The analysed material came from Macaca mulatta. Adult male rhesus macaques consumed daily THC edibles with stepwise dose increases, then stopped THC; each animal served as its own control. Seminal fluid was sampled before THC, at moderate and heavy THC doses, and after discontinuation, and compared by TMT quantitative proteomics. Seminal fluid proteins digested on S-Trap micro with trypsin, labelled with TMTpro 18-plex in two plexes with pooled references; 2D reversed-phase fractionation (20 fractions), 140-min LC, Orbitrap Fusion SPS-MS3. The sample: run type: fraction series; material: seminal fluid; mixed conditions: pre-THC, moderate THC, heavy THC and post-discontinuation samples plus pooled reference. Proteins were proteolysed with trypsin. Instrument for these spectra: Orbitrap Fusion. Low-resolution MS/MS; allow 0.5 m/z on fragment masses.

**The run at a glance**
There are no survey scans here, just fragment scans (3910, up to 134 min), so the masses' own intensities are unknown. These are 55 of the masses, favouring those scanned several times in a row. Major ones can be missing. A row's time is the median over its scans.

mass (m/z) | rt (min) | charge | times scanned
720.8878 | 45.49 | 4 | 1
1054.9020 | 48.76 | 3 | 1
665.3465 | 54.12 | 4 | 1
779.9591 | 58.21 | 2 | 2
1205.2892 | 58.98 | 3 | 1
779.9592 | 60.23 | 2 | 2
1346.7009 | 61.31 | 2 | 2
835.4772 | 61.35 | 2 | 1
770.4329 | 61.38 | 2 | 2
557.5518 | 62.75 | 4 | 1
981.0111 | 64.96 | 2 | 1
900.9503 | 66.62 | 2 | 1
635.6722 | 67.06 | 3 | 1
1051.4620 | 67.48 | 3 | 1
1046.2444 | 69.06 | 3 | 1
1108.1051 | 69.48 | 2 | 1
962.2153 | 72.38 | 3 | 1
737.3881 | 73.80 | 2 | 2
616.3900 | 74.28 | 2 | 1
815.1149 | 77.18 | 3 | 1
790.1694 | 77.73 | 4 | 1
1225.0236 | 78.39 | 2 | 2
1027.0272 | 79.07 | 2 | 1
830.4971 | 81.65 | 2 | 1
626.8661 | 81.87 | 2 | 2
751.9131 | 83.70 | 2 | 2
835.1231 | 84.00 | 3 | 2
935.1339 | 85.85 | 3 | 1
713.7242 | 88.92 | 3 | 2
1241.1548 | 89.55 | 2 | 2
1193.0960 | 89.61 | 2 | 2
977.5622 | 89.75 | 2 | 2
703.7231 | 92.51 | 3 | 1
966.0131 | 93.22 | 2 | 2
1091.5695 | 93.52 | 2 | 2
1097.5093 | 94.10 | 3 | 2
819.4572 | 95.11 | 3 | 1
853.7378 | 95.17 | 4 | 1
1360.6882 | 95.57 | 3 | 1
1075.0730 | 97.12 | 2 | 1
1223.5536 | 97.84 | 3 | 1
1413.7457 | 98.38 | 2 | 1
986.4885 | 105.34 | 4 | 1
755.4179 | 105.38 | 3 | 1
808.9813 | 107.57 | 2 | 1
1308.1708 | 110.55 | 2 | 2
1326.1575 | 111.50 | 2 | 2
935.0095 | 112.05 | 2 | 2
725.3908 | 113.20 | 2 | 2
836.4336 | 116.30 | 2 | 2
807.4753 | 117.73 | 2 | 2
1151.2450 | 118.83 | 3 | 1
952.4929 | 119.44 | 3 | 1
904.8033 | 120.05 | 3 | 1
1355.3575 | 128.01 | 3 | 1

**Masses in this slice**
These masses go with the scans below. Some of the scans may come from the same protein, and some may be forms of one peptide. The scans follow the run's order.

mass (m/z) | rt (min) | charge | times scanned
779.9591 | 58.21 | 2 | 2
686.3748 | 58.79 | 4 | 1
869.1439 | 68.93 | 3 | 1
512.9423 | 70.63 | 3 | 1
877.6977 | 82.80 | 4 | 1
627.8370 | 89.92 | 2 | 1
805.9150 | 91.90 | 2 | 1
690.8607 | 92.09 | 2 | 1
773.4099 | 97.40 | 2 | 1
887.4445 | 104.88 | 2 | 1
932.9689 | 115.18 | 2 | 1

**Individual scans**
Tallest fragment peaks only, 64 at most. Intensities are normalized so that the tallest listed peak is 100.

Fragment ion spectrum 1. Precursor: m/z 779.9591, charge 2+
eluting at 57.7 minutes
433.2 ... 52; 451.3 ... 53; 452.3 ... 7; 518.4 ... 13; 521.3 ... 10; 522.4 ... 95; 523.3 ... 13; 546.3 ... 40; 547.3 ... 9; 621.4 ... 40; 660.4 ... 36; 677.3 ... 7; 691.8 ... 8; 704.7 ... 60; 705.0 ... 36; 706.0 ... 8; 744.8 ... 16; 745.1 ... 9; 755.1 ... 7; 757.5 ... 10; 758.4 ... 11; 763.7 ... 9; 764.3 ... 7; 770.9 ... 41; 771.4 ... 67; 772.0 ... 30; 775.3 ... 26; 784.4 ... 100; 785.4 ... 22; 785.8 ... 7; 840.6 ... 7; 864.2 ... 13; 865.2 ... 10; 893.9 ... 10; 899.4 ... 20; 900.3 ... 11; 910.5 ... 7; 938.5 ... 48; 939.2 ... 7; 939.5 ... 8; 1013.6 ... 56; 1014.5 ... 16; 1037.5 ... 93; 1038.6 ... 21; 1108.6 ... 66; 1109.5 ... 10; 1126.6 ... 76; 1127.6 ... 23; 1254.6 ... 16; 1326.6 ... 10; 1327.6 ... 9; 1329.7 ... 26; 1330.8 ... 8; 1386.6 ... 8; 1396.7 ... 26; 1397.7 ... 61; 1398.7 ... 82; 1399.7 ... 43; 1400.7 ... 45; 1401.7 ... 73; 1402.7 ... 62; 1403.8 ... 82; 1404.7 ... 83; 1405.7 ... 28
Annotation: 433.2 = b1+, 451.3 = y1+, 452.3 = y1+ isotope, 518.4 = a2+, 522.4 = y2+, 523.3 = y2+ isotope, 546.3 = b2+, 547.3 = b2+ isotope, 621.4 = y3+, 660.4 = b3+, 758.4 = b4-NH3+, 770.9 = parent-H2O++, 775.3 = b4+, 784.4 = y4+, 785.4 = y4+ isotope, 899.4 = y5+, 900.3 = y5+ isotope, 910.5 = a5+, 938.5 = b5+, 1013.6 = y6+, 1014.5 = y6+ isotope, 1037.5 = b6+, 1038.6 = b6+ isotope, 1108.6 = b7+, 1109.5 = b7+ isotope, 1126.6 = y7+, 1127.6 = y7+ isotope
Candidates, best first: {"[+304.2071]-QINDYVAK[+304.2071]": "99%"}
Protein: Serpin family A member 5 (SERPINA5, A0A5F8AF89)

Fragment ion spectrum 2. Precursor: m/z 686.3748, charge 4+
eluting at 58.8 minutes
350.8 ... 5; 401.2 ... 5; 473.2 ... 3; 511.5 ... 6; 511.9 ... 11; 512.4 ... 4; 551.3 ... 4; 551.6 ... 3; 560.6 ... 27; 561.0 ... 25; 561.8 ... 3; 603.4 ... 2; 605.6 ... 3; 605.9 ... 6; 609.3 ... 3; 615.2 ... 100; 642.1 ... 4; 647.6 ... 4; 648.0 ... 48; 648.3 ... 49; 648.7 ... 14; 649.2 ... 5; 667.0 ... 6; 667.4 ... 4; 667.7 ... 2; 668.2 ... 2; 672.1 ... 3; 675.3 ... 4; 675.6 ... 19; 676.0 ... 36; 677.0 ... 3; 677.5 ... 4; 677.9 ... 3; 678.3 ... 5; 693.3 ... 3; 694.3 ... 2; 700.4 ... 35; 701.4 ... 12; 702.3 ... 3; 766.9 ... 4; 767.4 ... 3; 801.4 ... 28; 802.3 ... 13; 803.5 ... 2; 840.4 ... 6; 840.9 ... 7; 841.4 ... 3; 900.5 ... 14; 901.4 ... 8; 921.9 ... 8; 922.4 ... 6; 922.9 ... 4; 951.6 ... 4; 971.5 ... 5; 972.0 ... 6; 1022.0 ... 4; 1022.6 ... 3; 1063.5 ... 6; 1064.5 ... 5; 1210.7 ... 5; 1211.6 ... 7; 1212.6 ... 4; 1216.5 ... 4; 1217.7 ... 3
Annotation: 560.6 = b9+++, 603.4 = y5+, 605.9 = y10++, 615.2 = b10+++, 648.3 = b11+++, 700.4 = y6+, 701.4 = y6+ isotope, 801.4 = y7+, 802.3 = y7+ isotope, 840.4 = b9++, 900.5 = y8+, 901.4 = y8+ isotope, 921.9 = b10++, 971.5 = b11++, 1022.0 = b12++, 1063.5 = y9+, 1064.5 = y9+ isotope, 1210.7 = y10+
Candidates, best first: {"[+304.2071]-HK[+304.2071]GTQEQDFYVTPETVVR": "90%"}
Protein: Serpin family A member 5 (SERPINA5, A0A5F8AF89)

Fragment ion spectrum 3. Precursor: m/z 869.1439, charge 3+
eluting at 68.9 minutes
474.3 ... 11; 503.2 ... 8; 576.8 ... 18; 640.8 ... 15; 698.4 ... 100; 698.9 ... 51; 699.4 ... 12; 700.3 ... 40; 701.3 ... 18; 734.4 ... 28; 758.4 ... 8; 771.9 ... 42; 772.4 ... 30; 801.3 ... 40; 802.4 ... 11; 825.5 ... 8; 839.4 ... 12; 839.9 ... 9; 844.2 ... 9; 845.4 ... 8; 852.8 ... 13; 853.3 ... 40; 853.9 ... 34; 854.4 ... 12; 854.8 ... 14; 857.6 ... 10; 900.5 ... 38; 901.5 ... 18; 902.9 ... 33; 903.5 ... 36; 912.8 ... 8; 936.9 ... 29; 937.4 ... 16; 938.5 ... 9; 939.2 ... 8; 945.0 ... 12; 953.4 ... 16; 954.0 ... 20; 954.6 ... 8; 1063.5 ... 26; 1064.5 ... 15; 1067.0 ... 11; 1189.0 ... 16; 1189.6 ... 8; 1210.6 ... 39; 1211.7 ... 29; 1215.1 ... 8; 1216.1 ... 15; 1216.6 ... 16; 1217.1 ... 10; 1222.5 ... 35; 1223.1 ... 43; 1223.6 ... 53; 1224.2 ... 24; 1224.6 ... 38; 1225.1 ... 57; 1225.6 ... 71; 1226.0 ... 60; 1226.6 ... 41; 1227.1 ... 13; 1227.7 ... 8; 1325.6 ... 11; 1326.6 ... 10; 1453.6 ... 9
Against scan 2, this peptide measures about 137.06 Da lighter. Shared peaks include scan 2's y6+, y7+, y8+, y9+ and y10+. Moved by the same mass, divided by the ion's charge: scan 2's b9++ to 771.9 (b8++ here), b10++ to 853.3 (b9++ here), b11++ to 902.9 (b10++ here), b12++ to 954.0 (b11++ here).
Annotation: 474.3 = y4+, 576.8 = b5++, 640.8 = b6++, 698.4 = b7++, 700.3 = y6+, 701.3 = y6+ isotope, 771.9 = b8++, 801.3 = y7+, 802.4 = y7+ isotope, 853.3 = b9++, 900.5 = y8+, 901.5 = y8+ isotope, 902.9 = b10++, 954.0 = b11++, 1063.5 = y9+, 1064.5 = y9+ isotope, 1067.0 = b13++, 1210.6 = y10+, 1211.7 = y10+ isotope, 1216.6 = b16++, 1325.6 = y11+, 1326.6 = y11+ isotope, 1453.6 = y12+
Candidates, best first: {"[+304.2071]-K[+304.2071]GTQEQDFYVTPETVVR": "99%"}
Protein: Serpin family A member 5 (SERPINA5, A0A5F8AF89)

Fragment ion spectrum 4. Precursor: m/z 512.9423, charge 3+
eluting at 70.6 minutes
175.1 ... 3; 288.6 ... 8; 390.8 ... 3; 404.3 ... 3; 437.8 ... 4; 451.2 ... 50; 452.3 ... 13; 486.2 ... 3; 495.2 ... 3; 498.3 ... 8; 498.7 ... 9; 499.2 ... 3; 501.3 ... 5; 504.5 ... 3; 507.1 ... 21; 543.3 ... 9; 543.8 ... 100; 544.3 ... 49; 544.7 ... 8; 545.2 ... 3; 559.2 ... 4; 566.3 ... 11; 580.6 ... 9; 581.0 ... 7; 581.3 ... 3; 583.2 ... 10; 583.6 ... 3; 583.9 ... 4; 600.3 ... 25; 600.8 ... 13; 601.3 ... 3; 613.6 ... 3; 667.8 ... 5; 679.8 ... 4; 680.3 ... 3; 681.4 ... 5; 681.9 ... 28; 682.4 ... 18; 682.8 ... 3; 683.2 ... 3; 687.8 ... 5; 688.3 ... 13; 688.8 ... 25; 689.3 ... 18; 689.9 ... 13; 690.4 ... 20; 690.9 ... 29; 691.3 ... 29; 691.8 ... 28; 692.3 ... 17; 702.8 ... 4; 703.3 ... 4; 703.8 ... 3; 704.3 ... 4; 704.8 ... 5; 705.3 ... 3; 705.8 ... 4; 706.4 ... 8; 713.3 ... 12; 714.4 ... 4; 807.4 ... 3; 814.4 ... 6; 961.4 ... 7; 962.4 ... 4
Annotation: 175.1 = y1+, 451.2 = y3+, 452.3 = y3+ isotope, 486.2 = b5++, 507.1 = parent-H2O+++, 543.8 = b6++, 566.3 = y4+, 600.3 = b7++, 681.9 = b8++, 706.4 = b3-NH3+, 713.3 = y5+, 714.4 = y5+ isotope, 814.4 = y6+, 961.4 = y7+, 962.4 = y7+ isotope
Candidates, best first: {"[+304.2071]-RDFTFDLYR": "99%"}
Protein: Serpin family A member 5 (SERPINA5, A0A5F8AF89)

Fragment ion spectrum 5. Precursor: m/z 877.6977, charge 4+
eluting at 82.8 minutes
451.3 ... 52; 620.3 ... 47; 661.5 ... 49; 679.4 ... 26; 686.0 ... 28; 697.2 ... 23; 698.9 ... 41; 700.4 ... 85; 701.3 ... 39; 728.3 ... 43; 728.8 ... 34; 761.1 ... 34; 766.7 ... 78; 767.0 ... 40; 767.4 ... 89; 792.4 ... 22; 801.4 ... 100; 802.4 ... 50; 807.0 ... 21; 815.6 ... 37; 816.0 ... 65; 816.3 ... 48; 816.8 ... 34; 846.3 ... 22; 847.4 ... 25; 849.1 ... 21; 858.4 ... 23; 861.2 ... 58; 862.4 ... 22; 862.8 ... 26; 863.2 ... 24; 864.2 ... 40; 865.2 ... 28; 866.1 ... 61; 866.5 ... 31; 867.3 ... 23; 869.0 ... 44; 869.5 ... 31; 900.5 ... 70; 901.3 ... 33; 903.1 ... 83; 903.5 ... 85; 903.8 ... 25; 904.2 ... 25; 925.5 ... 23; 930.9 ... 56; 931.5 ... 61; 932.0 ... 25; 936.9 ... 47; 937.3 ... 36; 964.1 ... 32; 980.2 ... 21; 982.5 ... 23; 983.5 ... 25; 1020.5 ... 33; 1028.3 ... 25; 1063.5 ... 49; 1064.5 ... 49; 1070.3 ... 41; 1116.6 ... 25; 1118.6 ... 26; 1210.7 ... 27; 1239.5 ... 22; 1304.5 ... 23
Relative to scan 2, this peptide measures about 765.29 Da heavier. Recurring here: scan 2's y6+, y7+, y8+, y9+ and y10+. Moved by the same mass, divided by the ion's charge: scan 2's b9+++ to 816.0 (b15+++ here), b10++ to 1304.5 (b16++ here).
Annotation: 620.3 = b2+, 686.0 = b12+++, 700.4 = y6+, 701.3 = y6+ isotope, 801.4 = y7+, 802.4 = y7+ isotope, 816.0 = b15+++, 849.1 = b9++, 900.5 = y8+, 901.3 = y8+ isotope, 1028.3 = b12++, 1063.5 = y9+, 1210.7 = y10+, 1304.5 = b16++
Candidates, best first: {"[+304.2071]-WETSFN[+0.9840]HK[+304.2071]GTQEQDFYVTPETVVR": "65%", "[+304.2071]-WETSFNHK[+304.2071]GTQ[+0.9840]EQDFYVTPETVVR": "5%"}
Too few site-determining ions to place the modification firmly.
Protein: Serpin family A member 5 (SERPINA5, A0A5F8AF89), if the peptide is right

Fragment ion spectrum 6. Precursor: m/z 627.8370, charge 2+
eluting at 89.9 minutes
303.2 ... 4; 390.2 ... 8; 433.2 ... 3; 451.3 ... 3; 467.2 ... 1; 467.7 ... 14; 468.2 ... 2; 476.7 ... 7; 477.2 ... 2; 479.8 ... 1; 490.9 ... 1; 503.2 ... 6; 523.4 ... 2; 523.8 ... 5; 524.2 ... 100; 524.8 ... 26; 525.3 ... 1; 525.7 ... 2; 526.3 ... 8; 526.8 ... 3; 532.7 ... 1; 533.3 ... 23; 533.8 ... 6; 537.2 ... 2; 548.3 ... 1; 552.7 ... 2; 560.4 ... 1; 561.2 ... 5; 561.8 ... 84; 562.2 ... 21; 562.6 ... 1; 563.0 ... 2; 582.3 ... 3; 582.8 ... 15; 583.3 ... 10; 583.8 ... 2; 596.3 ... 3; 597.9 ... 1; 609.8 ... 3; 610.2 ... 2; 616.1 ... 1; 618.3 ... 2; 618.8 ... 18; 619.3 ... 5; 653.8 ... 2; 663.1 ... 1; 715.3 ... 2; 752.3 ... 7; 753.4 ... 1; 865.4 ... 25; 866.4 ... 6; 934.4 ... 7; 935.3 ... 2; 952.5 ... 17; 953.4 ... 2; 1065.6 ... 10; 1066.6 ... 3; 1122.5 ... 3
Annotation: 303.2 = y3+, 390.2 = y4+, 477.2 = b2+, 503.2 = y5+, 596.3 = a3+, 618.8 = parent-H2O++, 752.3 = b4+, 753.4 = b4+ isotope, 865.4 = b5+, 866.4 = b5+ isotope, 934.4 = b6-H2O+, 935.3 = b6-H2O+ isotope, 952.5 = b6+, 953.4 = b6+ isotope, 1065.6 = b7+, 1066.6 = b7+ isotope, 1122.5 = b8+
Candidates, best first: {"[+304.2071]-DGFQLSLGN": "99%"}
Protein: Serpin family A member 5 (SERPINA5, A0A5F8AF89)

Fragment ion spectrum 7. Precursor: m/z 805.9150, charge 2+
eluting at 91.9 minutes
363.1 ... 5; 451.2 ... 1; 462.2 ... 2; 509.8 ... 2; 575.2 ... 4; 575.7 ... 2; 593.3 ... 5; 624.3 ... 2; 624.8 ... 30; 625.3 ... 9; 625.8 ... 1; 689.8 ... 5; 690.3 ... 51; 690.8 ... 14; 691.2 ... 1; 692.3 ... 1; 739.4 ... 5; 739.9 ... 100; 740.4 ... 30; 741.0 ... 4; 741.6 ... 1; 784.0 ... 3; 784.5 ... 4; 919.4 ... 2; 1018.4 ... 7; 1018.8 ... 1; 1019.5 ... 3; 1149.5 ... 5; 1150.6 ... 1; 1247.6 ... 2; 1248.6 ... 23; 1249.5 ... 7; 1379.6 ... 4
Annotation: 363.1 = y3+, 462.2 = y4+, 575.2 = y5-H2O+, 593.3 = y5+, 919.4 = b6+, 1018.4 = b7+, 1149.5 = b8+, 1150.6 = b8+ isotope, 1248.6 = b9+, 1249.5 = b9+ isotope, 1379.6 = b10+
Candidates, best first: {"[+304.2071]-NLDSNAVMVMVN": "90%"}
Protein: Serpin family A member 5 (SERPINA5, A0A5F8AF89)

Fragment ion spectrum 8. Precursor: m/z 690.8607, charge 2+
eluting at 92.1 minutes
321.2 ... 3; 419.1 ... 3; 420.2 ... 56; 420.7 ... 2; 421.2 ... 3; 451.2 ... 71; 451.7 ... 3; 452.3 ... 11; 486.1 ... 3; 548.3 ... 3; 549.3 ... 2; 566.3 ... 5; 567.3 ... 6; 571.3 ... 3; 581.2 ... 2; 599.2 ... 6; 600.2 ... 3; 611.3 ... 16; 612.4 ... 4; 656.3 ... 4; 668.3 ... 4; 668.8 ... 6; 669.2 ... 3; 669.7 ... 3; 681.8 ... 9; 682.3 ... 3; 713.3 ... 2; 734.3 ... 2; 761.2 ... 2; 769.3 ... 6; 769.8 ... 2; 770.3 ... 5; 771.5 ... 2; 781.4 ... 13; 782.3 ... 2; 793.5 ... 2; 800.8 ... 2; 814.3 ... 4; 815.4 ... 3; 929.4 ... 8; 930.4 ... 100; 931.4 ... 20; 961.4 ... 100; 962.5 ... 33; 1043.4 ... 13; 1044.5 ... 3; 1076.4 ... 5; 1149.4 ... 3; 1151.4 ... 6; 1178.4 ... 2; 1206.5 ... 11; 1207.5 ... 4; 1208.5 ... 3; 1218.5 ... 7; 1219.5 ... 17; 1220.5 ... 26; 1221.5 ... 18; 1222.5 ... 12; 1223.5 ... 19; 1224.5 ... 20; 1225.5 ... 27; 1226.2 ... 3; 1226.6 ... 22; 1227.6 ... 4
Compared with scan 4, this peptide measures about 156.10 Da lighter. Shared peaks include that scan's y3+, y4+, y5+, y6+ and y7+.
Annotation: 321.2 = y2-NH3+, 420.2 = b1+, 451.2 = y3+, 548.3 = y4-H2O+, 566.3 = y4+, 567.3 = b2+, 668.3 = b3+, 681.8 = parent-H2O++, 713.3 = y5+, 814.3 = y6+, 815.4 = b4+, 930.4 = b5+, 931.4 = b5+ isotope, 961.4 = y7+, 962.5 = y7+ isotope, 1043.4 = b6+, 1044.5 = b6+ isotope, 1206.5 = b7+, 1207.5 = b7+ isotope
Candidates, best first: {"[+304.2071]-DFTFDLYR": "99%"}
Protein: Serpin family A member 5 (SERPINA5, A0A5F8AF89)

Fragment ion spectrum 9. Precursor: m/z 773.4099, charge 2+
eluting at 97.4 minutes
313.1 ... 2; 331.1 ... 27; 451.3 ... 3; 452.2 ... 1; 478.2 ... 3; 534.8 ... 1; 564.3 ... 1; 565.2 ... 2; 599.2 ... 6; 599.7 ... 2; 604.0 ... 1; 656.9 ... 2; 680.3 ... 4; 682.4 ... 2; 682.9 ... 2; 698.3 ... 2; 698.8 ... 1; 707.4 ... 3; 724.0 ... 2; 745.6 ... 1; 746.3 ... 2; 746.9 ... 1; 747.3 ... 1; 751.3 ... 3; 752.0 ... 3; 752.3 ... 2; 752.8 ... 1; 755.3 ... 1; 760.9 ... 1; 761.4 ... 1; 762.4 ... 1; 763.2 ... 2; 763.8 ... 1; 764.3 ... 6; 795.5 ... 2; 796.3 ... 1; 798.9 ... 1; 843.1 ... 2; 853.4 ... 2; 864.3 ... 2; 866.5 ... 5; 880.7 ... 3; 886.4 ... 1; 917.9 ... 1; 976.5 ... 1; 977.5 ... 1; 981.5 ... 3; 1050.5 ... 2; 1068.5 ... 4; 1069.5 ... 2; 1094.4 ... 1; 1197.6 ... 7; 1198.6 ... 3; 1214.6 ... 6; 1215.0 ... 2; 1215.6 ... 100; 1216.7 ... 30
Annotation: 331.1 = y3+, 478.2 = y4+, 565.2 = y5+, 680.3 = y6+, 751.3 = y7+, 764.3 = parent-H2O++, 795.5 = b4+, 796.3 = b4+ isotope, 866.5 = b5+, 981.5 = b6+, 1068.5 = b7+, 1069.5 = b7+ isotope, 1197.6 = b8-H2O+, 1198.6 = b8-H2O+ isotope, 1215.6 = b8+, 1216.7 = b8+ isotope
Candidates, best first: {"[+304.2071]-TLYLADSFPTN": "99%"}
Protein: Serpin family A member 5 (SERPINA5, A0A5F8AF89)

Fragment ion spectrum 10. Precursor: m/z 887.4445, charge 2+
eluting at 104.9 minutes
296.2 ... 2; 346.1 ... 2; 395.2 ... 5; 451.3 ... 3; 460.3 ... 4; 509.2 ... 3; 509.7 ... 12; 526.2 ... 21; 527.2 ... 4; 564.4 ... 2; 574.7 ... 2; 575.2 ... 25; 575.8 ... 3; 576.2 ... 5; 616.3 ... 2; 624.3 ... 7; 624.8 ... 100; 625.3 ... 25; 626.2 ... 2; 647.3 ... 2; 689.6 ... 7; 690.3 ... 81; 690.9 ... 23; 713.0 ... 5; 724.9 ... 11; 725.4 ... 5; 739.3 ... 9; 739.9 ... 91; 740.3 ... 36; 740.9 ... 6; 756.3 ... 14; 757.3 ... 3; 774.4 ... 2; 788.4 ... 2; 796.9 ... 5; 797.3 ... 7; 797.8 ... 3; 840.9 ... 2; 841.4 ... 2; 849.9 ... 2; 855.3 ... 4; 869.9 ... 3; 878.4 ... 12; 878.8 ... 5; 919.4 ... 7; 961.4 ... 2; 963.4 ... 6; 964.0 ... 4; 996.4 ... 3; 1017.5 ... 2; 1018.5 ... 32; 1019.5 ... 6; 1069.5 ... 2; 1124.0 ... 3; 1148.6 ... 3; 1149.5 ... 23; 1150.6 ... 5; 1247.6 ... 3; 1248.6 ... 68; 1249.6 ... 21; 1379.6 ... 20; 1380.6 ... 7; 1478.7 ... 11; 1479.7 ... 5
Compared with scan 7, this peptide measures about 163.06 Da heavier. The peaks in common include scan 7's b6+, b7+, b8+, b9+ and b10+. Shifted by that mass: that scan's y3+ to 526.2 (y4+ here), y4+ to 625.3 (y5+ here), y5+ to 756.3 (y6+ here).
Annotation: 296.2 = y2+, 395.2 = y3+, 509.2 = y4-NH3+, 526.2 = y4+, 527.2 = y4+ isotope, 625.3 = y5+, 626.2 = y5+ isotope, 647.3 = b3+, 739.3 = y6-NH3+, 756.3 = y6+, 757.3 = y6+ isotope, 855.3 = y7+, 878.4 = parent-H2O++, 919.4 = b6+, 1018.5 = b7+, 1019.5 = b7+ isotope, 1149.5 = b8+, 1150.6 = b8+ isotope, 1248.6 = b9+, 1249.6 = b9+ isotope, 1379.6 = b10+, 1380.6 = b10+ isotope, 1478.7 = b11+, 1479.7 = b11+ isotope
Candidates, best first: {"[+304.2071]-NLDSNAVMVMVNY": "99%"}
Protein: Serpin family A member 5 (SERPINA5, A0A5F8AF89)

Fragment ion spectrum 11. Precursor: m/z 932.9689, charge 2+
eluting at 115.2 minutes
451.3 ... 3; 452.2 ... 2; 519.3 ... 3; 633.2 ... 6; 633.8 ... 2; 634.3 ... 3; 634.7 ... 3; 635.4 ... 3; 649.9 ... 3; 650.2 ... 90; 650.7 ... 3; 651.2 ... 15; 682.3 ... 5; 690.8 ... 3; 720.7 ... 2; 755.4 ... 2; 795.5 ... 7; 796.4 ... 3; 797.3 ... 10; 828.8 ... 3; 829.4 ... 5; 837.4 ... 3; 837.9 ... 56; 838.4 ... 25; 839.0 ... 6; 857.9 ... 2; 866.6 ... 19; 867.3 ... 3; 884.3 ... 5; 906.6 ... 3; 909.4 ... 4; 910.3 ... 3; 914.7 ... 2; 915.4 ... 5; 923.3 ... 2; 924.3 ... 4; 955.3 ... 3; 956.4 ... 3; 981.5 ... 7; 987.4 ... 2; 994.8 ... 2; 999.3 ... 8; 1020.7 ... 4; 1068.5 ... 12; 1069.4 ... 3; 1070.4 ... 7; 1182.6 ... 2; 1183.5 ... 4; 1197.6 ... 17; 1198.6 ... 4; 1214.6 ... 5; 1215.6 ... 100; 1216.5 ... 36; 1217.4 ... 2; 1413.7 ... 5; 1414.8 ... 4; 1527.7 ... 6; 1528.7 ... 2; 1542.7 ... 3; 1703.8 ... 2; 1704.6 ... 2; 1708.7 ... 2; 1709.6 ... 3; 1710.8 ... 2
Compared with scan 9, the neutral mass is about 319.12 Da heavier. The peaks in common include scan 9's b4+, b5+, b6+, b7+ and b8+. Shifted by that mass: scan 9's y3+ to 650.2 (y6+ here), y4+ to 797.3 (y7+ here), y5+ to 884.3 (y8+ here), y6+ to 999.3 (y9+ here), y7+ to 1070.4 (y10+ here).
Annotation: 452.2 = y4+, 519.3 = b2+, 633.2 = y6-NH3+, 650.2 = y6+, 682.3 = b3+, 795.5 = b4+, 796.4 = b4+ isotope, 797.3 = y7+, 838.4 = a5+, 866.6 = b5+, 867.3 = y8-NH3+, 884.3 = y8+, 981.5 = b6+, 999.3 = y9+, 1068.5 = b7+, 1069.4 = b7+ isotope, 1070.4 = y10+, 1183.5 = y11+, 1197.6 = b8-H2O+, 1198.6 = b8-H2O+ isotope, 1215.6 = b8+, 1216.5 = b8+ isotope, 1413.7 = b10+, 1414.8 = b10+ isotope, 1527.7 = b11+, 1528.7 = b11+ isotope
Candidates, best first: {"[+304.2071]-TLYLADSFPTNFGD": "99%"}
Protein: Serpin family A member 5 (SERPINA5, A0A5F8AF89)

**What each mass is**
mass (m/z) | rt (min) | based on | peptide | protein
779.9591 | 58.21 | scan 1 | [+304.2071]-QINDYVAK[+304.2071] | SERPINA5
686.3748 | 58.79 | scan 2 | [+304.2071]-HK[+304.2071]GTQEQDFYVTPETVVR | SERPINA5
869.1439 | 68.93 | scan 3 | [+304.2071]-K[+304.2071]GTQEQDFYVTPETVVR | SERPINA5
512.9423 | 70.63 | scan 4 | [+304.2071]-RDFTFDLYR | SERPINA5
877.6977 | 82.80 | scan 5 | [+304.2071]-WETSFN[+0.9840]HK[+304.2071]GTQEQDFYVTPETVVR (uncertain) | SERPINA5, if the peptide is right
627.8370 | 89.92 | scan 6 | [+304.2071]-DGFQLSLGN | SERPINA5
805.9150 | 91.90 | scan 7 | [+304.2071]-NLDSNAVMVMVN | SERPINA5
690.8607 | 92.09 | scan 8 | [+304.2071]-DFTFDLYR | SERPINA5
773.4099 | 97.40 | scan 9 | [+304.2071]-TLYLADSFPTN | SERPINA5
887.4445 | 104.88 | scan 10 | [+304.2071]-NLDSNAVMVMVNY | SERPINA5
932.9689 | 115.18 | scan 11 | [+304.2071]-TLYLADSFPTNFGD | SERPINA5

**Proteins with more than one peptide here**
- Scans 1, 2, 3, 4, 6, 7, 8, 9, 10 and 11: 10 peptides of Serpin family A member 5 (SERPINA5, A0A5F8AF89). These scans cover residues 149-157, 226-234, 254-267, 274-281, 293-305 and 318-335 of its 1039 residues. Scan 5 may belong here too.